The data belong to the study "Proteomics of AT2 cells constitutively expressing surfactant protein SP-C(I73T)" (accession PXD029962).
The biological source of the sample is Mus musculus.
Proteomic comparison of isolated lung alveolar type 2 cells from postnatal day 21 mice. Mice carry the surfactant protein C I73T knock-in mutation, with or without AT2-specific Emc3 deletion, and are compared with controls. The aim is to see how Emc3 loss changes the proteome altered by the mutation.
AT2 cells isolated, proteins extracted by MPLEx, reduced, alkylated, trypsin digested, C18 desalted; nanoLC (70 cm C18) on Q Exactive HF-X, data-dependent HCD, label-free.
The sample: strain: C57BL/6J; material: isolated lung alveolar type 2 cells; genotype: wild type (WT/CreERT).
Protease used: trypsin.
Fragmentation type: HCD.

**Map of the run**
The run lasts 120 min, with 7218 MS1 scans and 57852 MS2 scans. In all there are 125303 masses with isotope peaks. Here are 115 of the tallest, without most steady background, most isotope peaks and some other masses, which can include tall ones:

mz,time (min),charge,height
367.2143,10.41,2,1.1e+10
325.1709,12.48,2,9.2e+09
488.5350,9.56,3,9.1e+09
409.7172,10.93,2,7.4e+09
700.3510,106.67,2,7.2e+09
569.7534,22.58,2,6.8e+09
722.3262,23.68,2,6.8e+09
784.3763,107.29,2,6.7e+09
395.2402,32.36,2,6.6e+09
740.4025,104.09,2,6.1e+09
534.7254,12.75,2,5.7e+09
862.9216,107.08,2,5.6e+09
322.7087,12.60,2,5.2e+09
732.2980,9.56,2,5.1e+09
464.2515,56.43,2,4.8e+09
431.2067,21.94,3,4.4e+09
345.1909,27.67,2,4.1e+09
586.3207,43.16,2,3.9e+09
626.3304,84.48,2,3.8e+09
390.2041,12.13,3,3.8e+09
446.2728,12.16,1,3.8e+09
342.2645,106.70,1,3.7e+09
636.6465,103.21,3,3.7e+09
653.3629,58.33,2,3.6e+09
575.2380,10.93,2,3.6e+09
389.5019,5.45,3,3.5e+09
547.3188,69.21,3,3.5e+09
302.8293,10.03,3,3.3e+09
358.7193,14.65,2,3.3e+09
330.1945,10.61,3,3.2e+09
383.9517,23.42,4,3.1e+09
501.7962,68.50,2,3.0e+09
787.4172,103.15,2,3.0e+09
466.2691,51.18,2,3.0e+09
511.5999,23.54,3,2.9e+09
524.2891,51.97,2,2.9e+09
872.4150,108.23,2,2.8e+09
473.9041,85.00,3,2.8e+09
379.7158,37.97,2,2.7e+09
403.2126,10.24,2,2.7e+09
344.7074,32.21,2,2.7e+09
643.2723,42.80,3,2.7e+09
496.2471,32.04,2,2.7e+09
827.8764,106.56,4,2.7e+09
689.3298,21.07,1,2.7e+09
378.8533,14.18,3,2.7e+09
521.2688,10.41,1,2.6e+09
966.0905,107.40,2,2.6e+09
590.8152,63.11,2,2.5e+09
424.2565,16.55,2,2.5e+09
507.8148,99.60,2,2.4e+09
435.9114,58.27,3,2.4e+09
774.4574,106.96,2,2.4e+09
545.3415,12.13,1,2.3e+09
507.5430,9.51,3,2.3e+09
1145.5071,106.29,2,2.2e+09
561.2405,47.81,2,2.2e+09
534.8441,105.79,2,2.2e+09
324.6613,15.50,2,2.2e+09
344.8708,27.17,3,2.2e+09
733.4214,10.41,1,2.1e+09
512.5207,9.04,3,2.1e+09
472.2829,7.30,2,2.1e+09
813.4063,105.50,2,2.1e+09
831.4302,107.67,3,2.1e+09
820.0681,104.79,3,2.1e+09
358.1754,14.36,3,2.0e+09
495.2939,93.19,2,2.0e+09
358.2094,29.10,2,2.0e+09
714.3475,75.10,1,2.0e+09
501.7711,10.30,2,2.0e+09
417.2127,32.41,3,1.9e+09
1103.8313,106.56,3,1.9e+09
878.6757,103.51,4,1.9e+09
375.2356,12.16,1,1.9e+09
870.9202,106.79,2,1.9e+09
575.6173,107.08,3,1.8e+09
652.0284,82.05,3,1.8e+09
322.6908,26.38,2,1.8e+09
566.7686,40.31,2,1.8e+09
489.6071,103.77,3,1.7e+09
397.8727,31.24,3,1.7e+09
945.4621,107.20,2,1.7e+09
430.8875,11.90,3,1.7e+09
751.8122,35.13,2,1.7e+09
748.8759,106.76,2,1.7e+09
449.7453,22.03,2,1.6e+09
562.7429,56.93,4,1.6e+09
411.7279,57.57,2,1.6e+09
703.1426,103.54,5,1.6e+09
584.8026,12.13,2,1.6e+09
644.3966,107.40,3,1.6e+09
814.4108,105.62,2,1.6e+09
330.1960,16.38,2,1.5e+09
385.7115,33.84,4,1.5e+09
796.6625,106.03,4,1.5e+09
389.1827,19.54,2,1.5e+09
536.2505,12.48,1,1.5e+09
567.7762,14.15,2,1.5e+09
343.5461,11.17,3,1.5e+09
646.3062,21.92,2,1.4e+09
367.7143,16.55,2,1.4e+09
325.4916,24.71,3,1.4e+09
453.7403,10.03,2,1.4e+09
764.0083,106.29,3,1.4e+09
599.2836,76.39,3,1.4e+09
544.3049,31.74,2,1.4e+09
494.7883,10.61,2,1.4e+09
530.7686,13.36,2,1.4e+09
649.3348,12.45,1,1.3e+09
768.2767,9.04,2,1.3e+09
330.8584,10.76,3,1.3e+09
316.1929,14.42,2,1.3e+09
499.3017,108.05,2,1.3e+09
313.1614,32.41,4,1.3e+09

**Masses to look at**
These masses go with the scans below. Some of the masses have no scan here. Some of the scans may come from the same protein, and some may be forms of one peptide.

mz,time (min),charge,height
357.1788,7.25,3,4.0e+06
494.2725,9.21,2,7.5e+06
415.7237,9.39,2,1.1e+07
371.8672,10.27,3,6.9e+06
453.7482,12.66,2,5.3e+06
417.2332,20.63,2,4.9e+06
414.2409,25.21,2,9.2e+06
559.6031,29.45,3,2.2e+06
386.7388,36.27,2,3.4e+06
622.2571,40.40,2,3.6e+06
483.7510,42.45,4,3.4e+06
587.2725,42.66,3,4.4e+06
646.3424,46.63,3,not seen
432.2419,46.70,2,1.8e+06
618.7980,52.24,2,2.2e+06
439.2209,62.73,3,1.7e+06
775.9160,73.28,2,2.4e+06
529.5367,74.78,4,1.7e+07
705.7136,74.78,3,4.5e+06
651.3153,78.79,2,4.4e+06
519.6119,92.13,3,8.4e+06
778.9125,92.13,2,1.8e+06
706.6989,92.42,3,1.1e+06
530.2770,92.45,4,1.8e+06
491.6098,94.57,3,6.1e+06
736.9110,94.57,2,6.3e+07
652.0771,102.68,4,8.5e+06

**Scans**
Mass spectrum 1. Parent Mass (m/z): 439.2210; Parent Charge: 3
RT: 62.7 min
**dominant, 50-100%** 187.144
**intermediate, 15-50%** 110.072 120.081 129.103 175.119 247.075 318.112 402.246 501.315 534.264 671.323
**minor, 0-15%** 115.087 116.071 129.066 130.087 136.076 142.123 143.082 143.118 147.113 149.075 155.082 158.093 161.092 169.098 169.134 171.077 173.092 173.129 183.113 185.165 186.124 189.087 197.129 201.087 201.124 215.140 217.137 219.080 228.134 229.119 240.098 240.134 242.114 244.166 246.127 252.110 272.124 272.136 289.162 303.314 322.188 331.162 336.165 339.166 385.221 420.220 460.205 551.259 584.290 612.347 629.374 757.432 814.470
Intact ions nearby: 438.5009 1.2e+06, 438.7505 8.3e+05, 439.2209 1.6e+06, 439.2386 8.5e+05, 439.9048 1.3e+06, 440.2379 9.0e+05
Best hit: TIMDALHNASRS (90%)
Fragment assignments: 110.072 -> imm. H, 187.144 -> a2, 197.129 -> b2-H2O, 215.140 -> b2, 318.112 -> int MDA, 322.188 -> int ALH, 336.165 -> y6++, 420.220 -> y4, 534.264 -> y5, 551.259 -> y10++, 671.323 -> y6

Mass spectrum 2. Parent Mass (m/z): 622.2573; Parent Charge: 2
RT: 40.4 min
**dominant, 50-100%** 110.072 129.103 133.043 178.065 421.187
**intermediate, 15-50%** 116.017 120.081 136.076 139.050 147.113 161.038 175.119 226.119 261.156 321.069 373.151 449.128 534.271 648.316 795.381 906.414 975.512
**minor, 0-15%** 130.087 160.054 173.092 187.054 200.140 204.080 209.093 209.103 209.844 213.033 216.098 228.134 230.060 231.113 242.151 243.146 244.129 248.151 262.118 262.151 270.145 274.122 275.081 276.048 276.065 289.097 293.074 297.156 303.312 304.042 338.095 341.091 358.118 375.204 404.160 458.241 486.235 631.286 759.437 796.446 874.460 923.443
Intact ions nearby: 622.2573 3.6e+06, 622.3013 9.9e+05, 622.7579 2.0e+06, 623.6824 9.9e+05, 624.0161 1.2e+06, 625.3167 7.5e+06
Best hit: C[+57.0215]C[+57.0215]QFNLC[+57.0215]NK (99%)
Fragment assignments: 120.081 -> imm. F, 129.103 -> y1-H2O, 130.087 -> y1-NH3, 133.043 -> a1, 147.113 -> y1, 243.146 -> y2-H2O, 244.129 -> y2-NH3, 261.156 -> y2, 293.074 -> a2, 321.069 -> b2, 375.204 -> int FNL, 404.160 -> y3-NH3, 421.187 -> y3, 449.128 -> b3, 534.271 -> y4, 631.286 -> y5-NH3, 648.316 -> y5, 795.381 -> y6, 906.414 -> y7-NH3, 923.443 -> y7

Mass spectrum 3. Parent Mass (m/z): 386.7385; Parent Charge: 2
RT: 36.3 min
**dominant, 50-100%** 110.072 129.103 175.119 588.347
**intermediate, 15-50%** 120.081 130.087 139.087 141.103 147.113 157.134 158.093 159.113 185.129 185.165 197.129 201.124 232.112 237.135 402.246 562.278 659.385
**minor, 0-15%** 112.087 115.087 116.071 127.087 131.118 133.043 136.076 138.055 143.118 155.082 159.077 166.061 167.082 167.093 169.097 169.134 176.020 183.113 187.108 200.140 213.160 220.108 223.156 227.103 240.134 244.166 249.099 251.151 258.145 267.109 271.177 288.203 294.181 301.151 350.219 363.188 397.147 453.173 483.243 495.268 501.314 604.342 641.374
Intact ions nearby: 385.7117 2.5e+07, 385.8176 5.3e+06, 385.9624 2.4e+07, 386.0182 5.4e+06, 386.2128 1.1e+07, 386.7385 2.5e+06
Best hit: LASVNLR (99%)
Fragment assignments: 112.087 -> imm. R-NH3, 157.134 -> a2, 158.093 -> y1-NH3, 175.119 -> y1, 185.129 -> b2, 240.134 -> int ASV-H2O, 244.166 -> a3, 258.145 -> int ASV, 271.177 -> y2-NH3, 288.203 -> y2, 301.151 -> int SVN, 402.246 -> y3, 501.314 -> y4, 588.347 -> y5, 641.374 -> y6-H2O, 659.385 -> y6

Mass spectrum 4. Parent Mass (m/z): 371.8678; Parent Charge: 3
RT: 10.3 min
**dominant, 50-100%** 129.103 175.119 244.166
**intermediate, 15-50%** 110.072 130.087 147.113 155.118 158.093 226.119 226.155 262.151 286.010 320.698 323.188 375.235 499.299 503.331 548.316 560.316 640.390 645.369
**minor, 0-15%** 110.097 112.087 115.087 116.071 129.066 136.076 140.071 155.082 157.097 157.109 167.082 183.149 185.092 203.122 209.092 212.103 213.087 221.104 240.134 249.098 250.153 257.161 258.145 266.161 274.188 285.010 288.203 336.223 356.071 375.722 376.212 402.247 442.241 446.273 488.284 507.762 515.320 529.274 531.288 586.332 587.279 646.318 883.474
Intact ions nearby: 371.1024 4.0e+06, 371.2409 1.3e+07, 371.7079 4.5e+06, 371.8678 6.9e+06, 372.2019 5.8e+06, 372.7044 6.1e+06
Best hit: VMDQHKLSR (99%)
Fragment assignments: 110.072 -> imm. H, 112.087 -> imm. R-NH3, 157.109 -> y1-H2O, 158.093 -> y1-NH3, 175.119 -> y1, 203.122 -> a2, 262.151 -> y2, 320.698 -> y5++, 375.235 -> y3, 375.722 -> y6-H2O++, 376.212 -> y6-NH3++, 442.241 -> y7++, 503.331 -> y4, 507.762 -> y8++, 640.390 -> y5, 883.474 -> y7

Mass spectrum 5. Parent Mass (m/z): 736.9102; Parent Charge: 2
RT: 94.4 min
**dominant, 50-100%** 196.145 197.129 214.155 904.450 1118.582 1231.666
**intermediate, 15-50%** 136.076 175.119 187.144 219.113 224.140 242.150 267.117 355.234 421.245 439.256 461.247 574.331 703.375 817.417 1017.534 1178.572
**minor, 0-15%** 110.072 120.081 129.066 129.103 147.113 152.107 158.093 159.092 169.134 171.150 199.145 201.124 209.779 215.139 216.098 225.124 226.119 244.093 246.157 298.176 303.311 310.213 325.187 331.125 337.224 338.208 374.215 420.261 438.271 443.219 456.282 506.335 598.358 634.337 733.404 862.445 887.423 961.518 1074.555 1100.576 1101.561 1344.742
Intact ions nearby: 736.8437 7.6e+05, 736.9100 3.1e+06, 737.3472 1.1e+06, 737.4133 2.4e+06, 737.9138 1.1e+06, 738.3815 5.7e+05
Best hit: QLLTLSNELSQAR (99%)
Fragment assignments: 158.093 -> y1-NH3, 175.119 -> y1, 187.144 -> int LT-CO, 197.129 -> int LT-H2O, 201.124 -> int LS, 214.155 -> a2, 215.139 -> int LT, 216.098 -> int SQ, 224.140 -> b2-H2O, 225.124 -> b2-NH3, 242.150 -> b2, 244.093 -> int NE, 246.157 -> y2, 331.125 -> int SNE, 337.224 -> b3-H2O, 338.208 -> b3-NH3, 355.234 -> b3, 374.215 -> y3, 438.271 -> b4-H2O, 439.256 -> b4-NH3, 456.282 -> b4, 461.247 -> y4, 574.331 -> y5, 703.375 -> y6, 817.417 -> y7, 887.423 -> y8-NH3, 904.450 -> y8, 1017.534 -> y9, 1100.576 -> y10-H2O, 1101.561 -> y10-NH3, 1118.582 -> y10, 1231.666 -> y11, 1344.742 -> y12

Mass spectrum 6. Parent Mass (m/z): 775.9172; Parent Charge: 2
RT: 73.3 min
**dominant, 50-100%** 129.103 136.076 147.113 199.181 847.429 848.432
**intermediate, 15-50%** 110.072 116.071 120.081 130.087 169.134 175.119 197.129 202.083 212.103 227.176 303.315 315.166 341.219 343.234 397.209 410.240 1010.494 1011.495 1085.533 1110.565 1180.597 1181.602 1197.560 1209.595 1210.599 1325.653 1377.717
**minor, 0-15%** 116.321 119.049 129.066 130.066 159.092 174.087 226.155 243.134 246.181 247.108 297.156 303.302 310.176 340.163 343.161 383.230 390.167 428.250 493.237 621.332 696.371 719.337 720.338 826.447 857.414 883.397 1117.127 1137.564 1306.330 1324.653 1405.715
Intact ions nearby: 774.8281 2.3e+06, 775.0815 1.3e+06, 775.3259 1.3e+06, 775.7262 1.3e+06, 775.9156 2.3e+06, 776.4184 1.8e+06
Best hit: LINSLYPEGQAPVK, carrying a sodium ion in place of a proton (+21.982 Da) at an undetermined site (90%)
Fragment assignments: 129.103 -> y1-H2O, 130.087 -> y1-NH3, 136.076 -> imm. Y, 147.113 -> y1, 199.181 -> a2, 227.176 -> b2, 246.181 -> y2, 297.156 -> int QAP, 315.166 -> int INS, 341.219 -> b3, 343.234 -> y3, 410.240 -> b4-H2O, 428.250 -> b4, 847.429 -> y8, 848.432 -> y8 isotope, 1010.494 -> y9, 1137.564 -> b10, 1210.599 -> y11, 1324.653 -> y12

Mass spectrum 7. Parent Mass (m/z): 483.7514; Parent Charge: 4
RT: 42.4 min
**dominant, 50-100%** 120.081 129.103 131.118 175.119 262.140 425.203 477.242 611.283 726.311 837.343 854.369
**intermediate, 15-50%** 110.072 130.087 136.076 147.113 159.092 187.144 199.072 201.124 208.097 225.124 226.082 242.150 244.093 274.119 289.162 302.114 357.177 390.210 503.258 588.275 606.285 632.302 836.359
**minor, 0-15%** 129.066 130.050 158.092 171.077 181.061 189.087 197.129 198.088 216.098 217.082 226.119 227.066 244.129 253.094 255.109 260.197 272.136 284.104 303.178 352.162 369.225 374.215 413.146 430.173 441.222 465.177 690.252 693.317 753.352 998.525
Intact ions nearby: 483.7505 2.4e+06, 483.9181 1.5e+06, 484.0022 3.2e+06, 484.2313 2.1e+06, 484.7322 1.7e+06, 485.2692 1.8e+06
Best hit: LQDLKDRLEQSESTNR (99%)
Fragment assignments: 158.092 -> y1-NH3, 175.119 -> y1, 225.124 -> b2-NH3, 242.150 -> b2, 272.136 -> y2-NH3, 289.162 -> y2, 357.177 -> b3, 390.210 -> y3, 477.242 -> y4, 588.275 -> y5-H2O, 606.285 -> y5, 693.317 -> y6
Probably mixed in: IQDWYDK (2+, m/z 484.23): 147.113 -> y1, 262.140 -> y2, 425.203 -> y3, 611.283 -> y4, 726.311 -> y5, 854.369 -> y6

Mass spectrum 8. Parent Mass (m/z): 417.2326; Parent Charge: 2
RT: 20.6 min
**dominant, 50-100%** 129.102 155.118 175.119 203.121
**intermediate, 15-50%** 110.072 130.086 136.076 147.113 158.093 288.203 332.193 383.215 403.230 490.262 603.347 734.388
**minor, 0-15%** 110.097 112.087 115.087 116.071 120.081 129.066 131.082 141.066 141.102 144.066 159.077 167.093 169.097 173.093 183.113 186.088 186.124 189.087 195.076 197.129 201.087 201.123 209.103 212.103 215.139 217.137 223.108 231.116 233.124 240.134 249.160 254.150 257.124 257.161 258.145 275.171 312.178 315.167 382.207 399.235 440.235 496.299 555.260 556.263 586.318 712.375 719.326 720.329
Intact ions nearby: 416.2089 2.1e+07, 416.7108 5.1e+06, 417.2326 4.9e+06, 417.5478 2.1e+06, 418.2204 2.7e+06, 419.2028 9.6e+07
Best hit: VMLSAGQK (99%)
Fragment assignments: 129.102 -> y1-H2O, 130.086 -> y1-NH3, 147.113 -> y1, 203.121 -> a2, 231.116 -> b2, 257.124 -> int AGQ, 257.161 -> y2-H2O, 258.145 -> y2-NH3, 275.171 -> y2, 315.167 -> y3-NH3, 332.193 -> y3, 403.230 -> y4, 490.262 -> y5, 586.318 -> y6-NH3, 603.347 -> y6, 734.388 -> y7

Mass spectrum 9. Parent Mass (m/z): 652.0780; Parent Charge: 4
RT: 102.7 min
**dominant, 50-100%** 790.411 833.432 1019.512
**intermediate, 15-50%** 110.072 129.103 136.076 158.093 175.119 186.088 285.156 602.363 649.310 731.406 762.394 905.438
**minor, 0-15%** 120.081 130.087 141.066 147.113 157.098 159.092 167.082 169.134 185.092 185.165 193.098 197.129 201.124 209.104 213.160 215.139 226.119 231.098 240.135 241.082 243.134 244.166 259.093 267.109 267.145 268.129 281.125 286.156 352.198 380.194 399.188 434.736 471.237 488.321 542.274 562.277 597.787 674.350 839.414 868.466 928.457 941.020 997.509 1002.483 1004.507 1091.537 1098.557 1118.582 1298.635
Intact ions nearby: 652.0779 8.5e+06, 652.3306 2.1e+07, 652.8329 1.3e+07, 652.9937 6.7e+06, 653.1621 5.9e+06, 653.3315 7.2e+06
Best hit: KEELEEVAHELAETEHENTVLR (90%)
Fragment assignments: 110.072 -> imm. H, 158.093 -> y1-NH3, 175.119 -> y1, 185.092 -> b3-H2O++, 240.135 -> b2-H2O, 380.194 -> int HEL, 434.736 -> y7++, 488.321 -> y4, 597.787 -> b10++, 602.363 -> y5, 731.406 -> y6, 839.414 -> y14++, 868.466 -> y7, 928.457 -> b8, 997.509 -> y8, 1098.557 -> y9, 1298.635 -> y11
Probably mixed in: NAVWALSNLC[+57.0215]R (2+, m/z 652.33): 186.088 -> b2, 285.156 -> b3, 471.237 -> b4, 542.274 -> b5, 562.277 -> y4, 649.310 -> y5, 762.394 -> y6, 833.432 -> y7, 1019.512 -> y8, 1118.582 -> y9

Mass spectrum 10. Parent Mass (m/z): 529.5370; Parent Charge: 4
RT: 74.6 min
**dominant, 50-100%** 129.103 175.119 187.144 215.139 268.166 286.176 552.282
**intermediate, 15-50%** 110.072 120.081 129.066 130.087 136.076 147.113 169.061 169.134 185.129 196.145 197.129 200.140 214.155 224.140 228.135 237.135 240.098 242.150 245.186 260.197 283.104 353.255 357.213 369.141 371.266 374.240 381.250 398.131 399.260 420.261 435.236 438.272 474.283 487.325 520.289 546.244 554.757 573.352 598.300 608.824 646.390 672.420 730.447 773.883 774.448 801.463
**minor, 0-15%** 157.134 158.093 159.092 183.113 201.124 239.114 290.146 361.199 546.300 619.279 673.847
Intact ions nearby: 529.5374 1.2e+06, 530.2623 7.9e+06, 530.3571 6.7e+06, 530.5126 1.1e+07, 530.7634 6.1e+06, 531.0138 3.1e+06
Best hit: QLLTLSNELSQARDENKR (90%)
Fragment assignments: 158.093 -> y1-NH3, 175.119 -> y1, 214.155 -> a2, 224.140 -> b2-H2O, 242.150 -> b2, 438.272 -> b4-H2O, 546.300 -> y4, 552.282 -> y9++, 608.824 -> y10++, 773.883 -> y13++

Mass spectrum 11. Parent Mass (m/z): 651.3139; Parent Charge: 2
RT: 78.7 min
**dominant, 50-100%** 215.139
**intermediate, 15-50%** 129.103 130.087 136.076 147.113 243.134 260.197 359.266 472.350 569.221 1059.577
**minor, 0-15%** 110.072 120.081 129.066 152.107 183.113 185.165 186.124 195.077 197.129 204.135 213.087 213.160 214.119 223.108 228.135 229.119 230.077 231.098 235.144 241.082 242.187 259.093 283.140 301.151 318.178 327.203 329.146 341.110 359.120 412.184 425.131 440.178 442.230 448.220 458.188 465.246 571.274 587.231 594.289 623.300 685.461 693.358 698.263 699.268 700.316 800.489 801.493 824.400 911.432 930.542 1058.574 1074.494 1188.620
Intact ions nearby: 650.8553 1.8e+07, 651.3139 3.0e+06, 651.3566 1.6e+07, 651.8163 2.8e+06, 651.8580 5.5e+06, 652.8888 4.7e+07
Best hit: GAVYSMVEFNGK (99%)
Fragment assignments: 120.081 -> imm. F, 129.066 -> b2, 129.103 -> y1-H2O, 130.087 -> y1-NH3, 136.076 -> imm. Y, 147.113 -> y1, 186.124 -> y2-H2O, 204.135 -> y2, 228.135 -> b3, 301.151 -> y3-NH3, 318.178 -> y3, 448.220 -> y4-NH3, 465.246 -> y4, 594.289 -> y5, 693.358 -> y6, 824.400 -> y7, 911.432 -> y8, 1074.494 -> y9

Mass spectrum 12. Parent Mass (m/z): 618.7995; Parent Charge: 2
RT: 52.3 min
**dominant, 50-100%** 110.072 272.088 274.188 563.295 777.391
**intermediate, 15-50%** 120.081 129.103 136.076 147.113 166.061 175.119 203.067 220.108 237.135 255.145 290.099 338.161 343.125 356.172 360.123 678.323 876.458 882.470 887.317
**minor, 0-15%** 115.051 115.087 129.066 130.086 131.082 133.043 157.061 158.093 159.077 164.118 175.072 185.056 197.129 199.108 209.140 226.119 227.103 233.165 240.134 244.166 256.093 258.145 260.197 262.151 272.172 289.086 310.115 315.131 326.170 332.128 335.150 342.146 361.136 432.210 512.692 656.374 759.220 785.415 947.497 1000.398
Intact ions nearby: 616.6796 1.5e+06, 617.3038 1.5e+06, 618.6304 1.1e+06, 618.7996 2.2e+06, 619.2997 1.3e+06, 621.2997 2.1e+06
Best hit: SDSAVVDGSFPR (99%)
Fragment assignments: 120.081 -> imm. F, 131.082 -> int SA-CO, 158.093 -> y1-NH3, 159.077 -> int SA, 175.072 -> a2, 175.119 -> y1, 185.056 -> b2-H2O, 203.067 -> b2, 240.134 -> int SAV-H2O, 255.145 -> y2-NH3, 258.145 -> int SAV, 272.088 -> b3-H2O, 272.172 -> y2, 290.099 -> b3, 343.125 -> b4-H2O, 361.136 -> b4, 563.295 -> y5, 678.323 -> y6, 777.391 -> y7, 876.458 -> y8, 947.497 -> y9

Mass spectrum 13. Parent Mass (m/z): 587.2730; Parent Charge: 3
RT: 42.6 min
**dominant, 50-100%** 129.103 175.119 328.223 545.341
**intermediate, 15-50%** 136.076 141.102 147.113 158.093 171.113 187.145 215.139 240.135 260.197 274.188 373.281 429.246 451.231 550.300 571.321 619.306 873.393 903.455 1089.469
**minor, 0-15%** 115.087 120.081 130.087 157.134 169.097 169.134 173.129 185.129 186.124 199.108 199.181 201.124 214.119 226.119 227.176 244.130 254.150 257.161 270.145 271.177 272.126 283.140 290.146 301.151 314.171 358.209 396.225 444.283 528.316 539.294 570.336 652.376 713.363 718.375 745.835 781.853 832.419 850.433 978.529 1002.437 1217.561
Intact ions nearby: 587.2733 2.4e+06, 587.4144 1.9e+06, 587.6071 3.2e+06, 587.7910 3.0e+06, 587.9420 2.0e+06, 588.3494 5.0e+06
Best hit: TPASGEKSEC[+57.0215]YVFER (99%)
Fragment assignments: 120.081 -> imm. F, 136.076 -> imm. Y, 158.093 -> y1-NH3, 171.113 -> a2, 175.119 -> y1, 199.108 -> b2, 226.119 -> y3++, 270.145 -> b3, 451.231 -> y3, 550.300 -> y4, 713.363 -> y5, 745.835 -> y12++, 873.393 -> y6, 1002.437 -> y7, 1089.469 -> y8, 1217.561 -> y9
Probably mixed in: DGVANVSIEDR (2+, m/z 587.79): 272.126 -> b3, 290.146 -> y2, 619.306 -> y5, 718.375 -> y6, 832.419 -> y7, 903.455 -> y8

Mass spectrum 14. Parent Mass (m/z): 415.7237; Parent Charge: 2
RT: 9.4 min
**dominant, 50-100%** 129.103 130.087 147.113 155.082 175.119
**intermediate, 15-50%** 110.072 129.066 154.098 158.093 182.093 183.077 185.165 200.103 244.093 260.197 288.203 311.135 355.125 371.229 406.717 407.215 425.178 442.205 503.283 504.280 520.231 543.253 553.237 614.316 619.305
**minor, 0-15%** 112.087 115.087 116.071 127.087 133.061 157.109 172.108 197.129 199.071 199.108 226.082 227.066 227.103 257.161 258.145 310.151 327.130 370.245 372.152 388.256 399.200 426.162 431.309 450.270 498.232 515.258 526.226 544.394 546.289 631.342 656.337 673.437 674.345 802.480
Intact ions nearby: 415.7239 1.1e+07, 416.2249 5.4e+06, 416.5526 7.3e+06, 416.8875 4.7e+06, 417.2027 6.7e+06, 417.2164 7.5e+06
Best hit: QAQDQIK (99%)
Fragment assignments: 129.103 -> y1-H2O, 130.087 -> y1-NH3, 147.113 -> y1, 172.108 -> a2, 182.093 -> b2-H2O, 183.077 -> b2-NH3, 200.103 -> b2, 260.197 -> y2, 310.151 -> b3-H2O, 311.135 -> b3-NH3, 370.245 -> y3-H2O, 371.229 -> y3-NH3, 372.152 -> int QDQ, 388.256 -> y3, 406.717 -> precursor-H2O++, 425.178 -> b4-H2O, 426.162 -> b4-NH3, 503.283 -> y4, 553.237 -> b5-H2O, 614.316 -> y5-NH3, 631.342 -> y5
Probably mixed in: C[+57.0215]STPEEIKKR (3+, m/z 416.55): 175.119 -> y1, 431.309 -> y3, 544.394 -> y4, 673.437 -> y5, 802.480 -> y6

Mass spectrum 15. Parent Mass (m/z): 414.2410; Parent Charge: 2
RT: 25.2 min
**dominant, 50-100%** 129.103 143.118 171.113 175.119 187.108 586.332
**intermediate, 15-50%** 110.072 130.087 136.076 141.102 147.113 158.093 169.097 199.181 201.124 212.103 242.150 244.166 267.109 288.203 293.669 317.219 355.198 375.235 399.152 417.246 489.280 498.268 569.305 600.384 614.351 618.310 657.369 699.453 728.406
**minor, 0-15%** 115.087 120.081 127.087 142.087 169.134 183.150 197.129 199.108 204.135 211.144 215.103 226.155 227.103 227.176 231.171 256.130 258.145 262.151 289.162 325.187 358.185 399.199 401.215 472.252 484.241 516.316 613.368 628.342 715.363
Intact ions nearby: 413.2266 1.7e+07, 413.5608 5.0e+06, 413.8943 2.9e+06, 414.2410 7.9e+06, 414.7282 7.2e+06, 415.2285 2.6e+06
Best hit: VAAPNLSR (99%)
Fragment assignments: 143.118 -> a2, 158.093 -> y1-NH3, 171.113 -> b2, 175.119 -> y1, 242.150 -> b3, 262.151 -> y2, 293.669 -> y5++, 325.187 -> int PNL, 375.235 -> y3, 472.252 -> y4-NH3, 489.280 -> y4, 569.305 -> y5-NH3, 586.332 -> y5, 657.369 -> y6, 728.406 -> y7

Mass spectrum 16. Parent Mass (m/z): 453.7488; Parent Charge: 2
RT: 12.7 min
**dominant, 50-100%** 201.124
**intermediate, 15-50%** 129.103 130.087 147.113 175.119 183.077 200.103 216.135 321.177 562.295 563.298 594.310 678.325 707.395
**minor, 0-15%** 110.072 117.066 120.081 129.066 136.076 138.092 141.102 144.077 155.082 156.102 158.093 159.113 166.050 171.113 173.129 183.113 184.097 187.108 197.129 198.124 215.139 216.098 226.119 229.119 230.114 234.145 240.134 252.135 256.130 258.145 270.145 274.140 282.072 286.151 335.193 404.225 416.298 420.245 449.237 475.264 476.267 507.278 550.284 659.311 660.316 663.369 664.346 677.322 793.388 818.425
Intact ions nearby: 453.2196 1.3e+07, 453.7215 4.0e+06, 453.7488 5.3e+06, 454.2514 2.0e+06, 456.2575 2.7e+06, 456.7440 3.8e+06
Best hit: AQLSSVSSK (99%)
Fragment assignments: 129.103 -> y1-H2O, 130.087 -> y1-NH3, 147.113 -> y1, 183.077 -> b2-NH3, 200.103 -> b2, 216.135 -> y2-H2O, 234.145 -> y2, 256.130 -> int SSV-H2O, 274.140 -> int SSV, 321.177 -> y3, 420.245 -> y4, 507.278 -> y5, 594.310 -> y6, 707.395 -> y7, 818.425 -> y8-NH3

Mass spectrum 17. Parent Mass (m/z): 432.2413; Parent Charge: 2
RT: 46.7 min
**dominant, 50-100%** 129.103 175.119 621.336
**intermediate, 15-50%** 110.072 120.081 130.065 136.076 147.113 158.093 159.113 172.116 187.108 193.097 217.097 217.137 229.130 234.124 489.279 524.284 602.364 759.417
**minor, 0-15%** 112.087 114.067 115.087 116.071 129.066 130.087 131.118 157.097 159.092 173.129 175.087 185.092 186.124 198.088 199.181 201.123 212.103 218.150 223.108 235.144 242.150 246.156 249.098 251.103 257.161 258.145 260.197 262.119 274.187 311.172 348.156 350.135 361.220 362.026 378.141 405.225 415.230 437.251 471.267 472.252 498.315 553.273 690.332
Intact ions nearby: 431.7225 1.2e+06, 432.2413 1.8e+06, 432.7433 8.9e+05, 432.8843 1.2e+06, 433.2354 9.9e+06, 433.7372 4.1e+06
Best hit: NFIQSVR (99%)
Fragment assignments: 112.087 -> imm. R-NH3, 120.081 -> imm. F, 158.093 -> y1-NH3, 175.119 -> y1, 234.124 -> a2, 257.161 -> y2-NH3, 262.119 -> b2, 274.187 -> y2, 361.220 -> y3, 471.267 -> y4-H2O, 472.252 -> y4-NH3, 489.279 -> y4, 602.364 -> y5

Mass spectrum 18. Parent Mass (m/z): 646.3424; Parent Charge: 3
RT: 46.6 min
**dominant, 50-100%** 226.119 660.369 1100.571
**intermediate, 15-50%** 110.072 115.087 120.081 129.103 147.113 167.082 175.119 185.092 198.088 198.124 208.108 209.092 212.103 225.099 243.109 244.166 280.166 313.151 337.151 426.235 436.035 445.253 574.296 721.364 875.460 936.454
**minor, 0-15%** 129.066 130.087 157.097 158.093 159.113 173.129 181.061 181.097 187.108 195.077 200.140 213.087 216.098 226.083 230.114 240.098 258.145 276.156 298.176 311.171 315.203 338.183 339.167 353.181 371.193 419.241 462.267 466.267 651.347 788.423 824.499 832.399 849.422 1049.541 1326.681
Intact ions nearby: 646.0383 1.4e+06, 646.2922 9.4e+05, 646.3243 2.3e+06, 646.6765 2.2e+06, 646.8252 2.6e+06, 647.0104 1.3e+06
Best hit: VSPSIQPQPQSQPTSLSR (90%)
Fragment assignments: 158.093 -> y1-NH3, 159.113 -> a2, 175.119 -> y1, 187.108 -> b2, 280.166 -> int PSI-H2O, 298.176 -> int PSI, 313.151 -> int PQS, 353.181 -> b4-H2O, 371.193 -> b4, 426.235 -> int PSIQ, 462.267 -> y4, 466.267 -> b5-H2O, 651.347 -> int PSIQPQ, 660.369 -> y6, 788.423 -> y7, 875.460 -> y8, 1100.571 -> y10
Probably mixed in: QNLSQFEAQAR (2+, m/z 646.32): 243.109 -> b2, 445.253 -> y4, 574.296 -> y5, 721.364 -> y6, 849.422 -> y7, 936.454 -> y8, 1049.541 -> y9

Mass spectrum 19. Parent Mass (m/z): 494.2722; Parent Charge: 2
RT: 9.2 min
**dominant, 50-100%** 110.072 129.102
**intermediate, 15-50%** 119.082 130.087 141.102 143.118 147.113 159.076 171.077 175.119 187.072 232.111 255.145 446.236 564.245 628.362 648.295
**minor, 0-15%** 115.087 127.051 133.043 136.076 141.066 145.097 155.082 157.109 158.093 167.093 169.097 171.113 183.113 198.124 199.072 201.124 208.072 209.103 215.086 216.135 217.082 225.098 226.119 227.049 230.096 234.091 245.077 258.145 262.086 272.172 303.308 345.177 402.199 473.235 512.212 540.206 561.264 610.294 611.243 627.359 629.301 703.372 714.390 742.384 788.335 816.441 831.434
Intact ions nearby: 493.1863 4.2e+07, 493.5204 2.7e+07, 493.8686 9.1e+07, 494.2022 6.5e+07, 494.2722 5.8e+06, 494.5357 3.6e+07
Best hit: RQQESLAR (90%)
Fragment assignments: 157.109 -> y1-H2O, 158.093 -> y1-NH3, 175.119 -> y1, 629.301 -> b5, 703.372 -> y6, 714.390 -> a6, 742.384 -> b6, 831.434 -> y7

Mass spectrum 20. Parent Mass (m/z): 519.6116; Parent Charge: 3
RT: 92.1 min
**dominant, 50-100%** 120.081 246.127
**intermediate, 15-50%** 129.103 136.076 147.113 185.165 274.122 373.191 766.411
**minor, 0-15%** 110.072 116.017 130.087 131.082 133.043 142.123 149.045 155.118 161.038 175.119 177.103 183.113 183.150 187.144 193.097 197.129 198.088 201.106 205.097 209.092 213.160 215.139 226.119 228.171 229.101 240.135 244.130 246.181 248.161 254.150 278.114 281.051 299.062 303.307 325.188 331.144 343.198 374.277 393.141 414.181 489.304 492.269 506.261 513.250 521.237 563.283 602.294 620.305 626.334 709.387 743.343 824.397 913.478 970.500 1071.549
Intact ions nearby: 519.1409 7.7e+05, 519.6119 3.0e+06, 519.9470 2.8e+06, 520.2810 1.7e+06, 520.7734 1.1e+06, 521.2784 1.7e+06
Best hit: C[+57.0215]LVLTGFGGYDKVK (99%)
Fragment assignments: 120.081 -> imm. F, 129.103 -> y1-H2O, 130.087 -> y1-NH3, 133.043 -> a1, 136.076 -> imm. Y, 147.113 -> y1, 177.103 -> int GF-CO, 185.165 -> int LV-CO, 187.144 -> int LT-CO, 197.129 -> int LT-H2O, 205.097 -> int GF, 213.160 -> int LV, 215.139 -> int LT, 228.171 -> y2-H2O, 244.130 -> int DK, 246.127 -> a2, 246.181 -> y2, 274.122 -> b2, 278.114 -> int GGY, 343.198 -> int DKV, 373.191 -> b3, 374.277 -> y3, 393.141 -> int GGYD, 489.304 -> y4, 506.261 -> int YDKV, 626.334 -> b6-H2O, 709.387 -> y6, 766.411 -> y7, 913.478 -> y8, 970.500 -> y9, 1071.549 -> y10

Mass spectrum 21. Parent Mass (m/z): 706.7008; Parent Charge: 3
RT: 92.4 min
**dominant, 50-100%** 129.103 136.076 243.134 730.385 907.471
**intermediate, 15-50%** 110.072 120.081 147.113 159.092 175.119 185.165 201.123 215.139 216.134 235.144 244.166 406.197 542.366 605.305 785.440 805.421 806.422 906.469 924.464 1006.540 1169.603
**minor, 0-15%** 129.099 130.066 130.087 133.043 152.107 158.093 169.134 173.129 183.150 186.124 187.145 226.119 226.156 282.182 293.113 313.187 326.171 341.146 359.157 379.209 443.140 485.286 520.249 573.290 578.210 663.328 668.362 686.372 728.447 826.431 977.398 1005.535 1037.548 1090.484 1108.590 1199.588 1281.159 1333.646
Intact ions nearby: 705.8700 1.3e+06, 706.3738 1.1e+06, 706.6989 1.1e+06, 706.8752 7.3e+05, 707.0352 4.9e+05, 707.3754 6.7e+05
Best hit: LTDDKLVPDDDYWGKIPK (99%)
Fragment assignments: 129.103 -> y1-H2O, 130.087 -> y1-NH3, 136.076 -> imm. Y, 147.113 -> y1, 159.092 -> imm. W, 187.145 -> a2, 215.139 -> b2, 226.156 -> y2-H2O, 244.166 -> y2, 359.157 -> int DDK, 443.140 -> int PDDD, 485.286 -> int WGKI, 542.366 -> y5, 573.290 -> b5, 668.362 -> b6-H2O, 686.372 -> b6, 728.447 -> y6, 785.440 -> b7, 1006.540 -> y8, 1333.646 -> y11
Probably mixed in: IEYVTVTPEGFR (2+, m/z 705.87): 175.119 -> y1, 243.134 -> b2, 379.209 -> y3, 406.197 -> b3, 605.305 -> y5, 805.421 -> y7, 906.469 -> y8, 1005.535 -> y9

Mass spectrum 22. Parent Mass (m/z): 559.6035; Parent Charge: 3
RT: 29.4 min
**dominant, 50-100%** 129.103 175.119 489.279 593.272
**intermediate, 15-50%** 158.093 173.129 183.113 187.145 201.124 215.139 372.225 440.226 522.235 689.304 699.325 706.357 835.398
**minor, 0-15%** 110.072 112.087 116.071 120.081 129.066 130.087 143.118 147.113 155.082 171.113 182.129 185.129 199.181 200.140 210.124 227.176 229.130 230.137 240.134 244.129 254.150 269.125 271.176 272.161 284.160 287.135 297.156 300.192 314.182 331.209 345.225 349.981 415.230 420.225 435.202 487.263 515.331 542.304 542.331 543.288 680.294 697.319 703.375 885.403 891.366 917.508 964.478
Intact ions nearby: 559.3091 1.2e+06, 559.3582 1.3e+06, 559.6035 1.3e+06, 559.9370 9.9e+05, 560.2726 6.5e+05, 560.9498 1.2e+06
Best hit: QVKEDNQEIASMER (90%)
Fragment assignments: 112.087 -> imm. R-NH3, 158.093 -> y1-NH3, 175.119 -> y1, 200.140 -> a2, 210.124 -> b2-H2O, 254.150 -> int IAS-H2O, 272.161 -> int IAS, 287.135 -> y2-NH3, 435.202 -> y3, 522.235 -> y4, 593.272 -> y5, 697.319 -> b6-NH3, 706.357 -> y6, 835.398 -> y7

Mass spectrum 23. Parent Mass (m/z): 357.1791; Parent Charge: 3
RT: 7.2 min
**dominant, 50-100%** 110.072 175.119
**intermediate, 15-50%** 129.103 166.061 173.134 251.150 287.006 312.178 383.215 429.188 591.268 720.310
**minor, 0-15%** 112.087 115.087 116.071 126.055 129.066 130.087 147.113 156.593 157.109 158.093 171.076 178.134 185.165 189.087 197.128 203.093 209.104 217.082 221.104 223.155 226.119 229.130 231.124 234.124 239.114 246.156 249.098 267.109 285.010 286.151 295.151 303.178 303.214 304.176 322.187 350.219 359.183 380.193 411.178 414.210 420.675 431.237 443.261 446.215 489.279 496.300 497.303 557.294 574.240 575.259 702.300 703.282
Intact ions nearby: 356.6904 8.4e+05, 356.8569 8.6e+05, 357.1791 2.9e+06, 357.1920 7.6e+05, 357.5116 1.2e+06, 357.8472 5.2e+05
Best hit: VIHEC[+57.0215]QQR (99%)
Fragment assignments: 110.072 -> imm. H, 112.087 -> imm. R-NH3, 157.109 -> y1-H2O, 158.093 -> y1-NH3, 175.119 -> y1, 185.165 -> a2, 223.155 -> int IH-CO, 239.114 -> int HE-CO, 249.098 -> int HE-H2O, 251.150 -> int IH, 267.109 -> int HE, 286.151 -> y2-NH3, 303.178 -> y2, 350.219 -> b3, 380.193 -> int IHE, 414.210 -> y3-NH3, 420.675 -> y6-NH3++, 429.188 -> y6++, 431.237 -> y3, 574.240 -> y4-NH3, 591.268 -> y4, 702.300 -> y5-H2O, 703.282 -> y5-NH3, 720.310 -> y5

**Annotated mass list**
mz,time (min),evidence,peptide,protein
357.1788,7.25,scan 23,VIHEC[+57.0215]QQR,Cul2
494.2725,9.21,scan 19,RQQESLAR,Bckdha
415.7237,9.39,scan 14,QAQDQIK,Ezr
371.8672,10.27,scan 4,VMDQHKLSR,Ezr
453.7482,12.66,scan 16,AQLSSVSSK,Zc3hav1
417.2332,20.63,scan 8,VMLSAGQK,Tns1
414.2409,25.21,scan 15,VAAPNLSR,Cxadr
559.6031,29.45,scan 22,QVKEDNQEIASMER,Ift74
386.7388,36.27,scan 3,LASVNLR,Tekt4
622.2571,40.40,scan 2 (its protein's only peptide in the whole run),C[+57.0215]C[+57.0215]QFNLC[+57.0215]NK,Cd59a (rests on one peptide)
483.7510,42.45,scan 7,LQDLKDRLEQSESTNR,Odf2
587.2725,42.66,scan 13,TPASGEKSEC[+57.0215]YVFER,Kcnrg
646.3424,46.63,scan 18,VSPSIQPQPQSQPTSLSR,Tns1
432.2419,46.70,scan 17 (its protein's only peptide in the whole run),NFIQSVR,Sap30l (rests on one peptide)
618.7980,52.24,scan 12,SDSAVVDGSFPR,Nhlrc2
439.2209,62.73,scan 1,TIMDALHNASRS,Ift74
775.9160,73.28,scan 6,LINSLYPEGQAPVK + a sodium ion in place of a proton (+21.982 Da) (site open),Tagln2
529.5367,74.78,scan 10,QLLTLSNELSQARDENKR,Ezr
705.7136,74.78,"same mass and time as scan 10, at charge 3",QLLTLSNELSQARDENKR,Ezr
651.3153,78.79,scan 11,GAVYSMVEFNGK,Ddb1
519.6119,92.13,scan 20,C[+57.0215]LVLTGFGGYDKVK,Vat1
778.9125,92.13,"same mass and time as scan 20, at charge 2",C[+57.0215]LVLTGFGGYDKVK,Vat1
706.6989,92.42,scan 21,LTDDKLVPDDDYWGKIPK,Svil
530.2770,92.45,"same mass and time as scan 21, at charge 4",LTDDKLVPDDDYWGKIPK,Svil
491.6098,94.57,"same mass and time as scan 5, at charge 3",QLLTLSNELSQAR,Ezr
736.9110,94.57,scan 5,QLLTLSNELSQAR,Ezr
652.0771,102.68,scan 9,KEELEEVAHELAETEHENTVLR,Odf2

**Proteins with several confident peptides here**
- Scans 1 and 22: 2 peptides of Intraflagellar transport protein 74 homolog (Ift74, Q8BKE9). These scans cover residues 311-324 and 589-600 of its 600 residues.
- Scans 4, 5, 10 and 14: 4 peptides of Ezrin (Ezr, P26040). These scans cover residues 157-165, 406-412 and 530-547 of its 586 residues.
- Scans 7 and 9: 2 peptides of Outer dense fiber protein 2 (Odf2, A3KGV1). These scans cover residues 159-180 and 776-791 of its 830 residues.
- Scans 8 and 18: 2 peptides of Tensin-1 (Tns1, E9Q0S6). These scans cover residues 153-170 and 1880-1887 of its 1888 residues.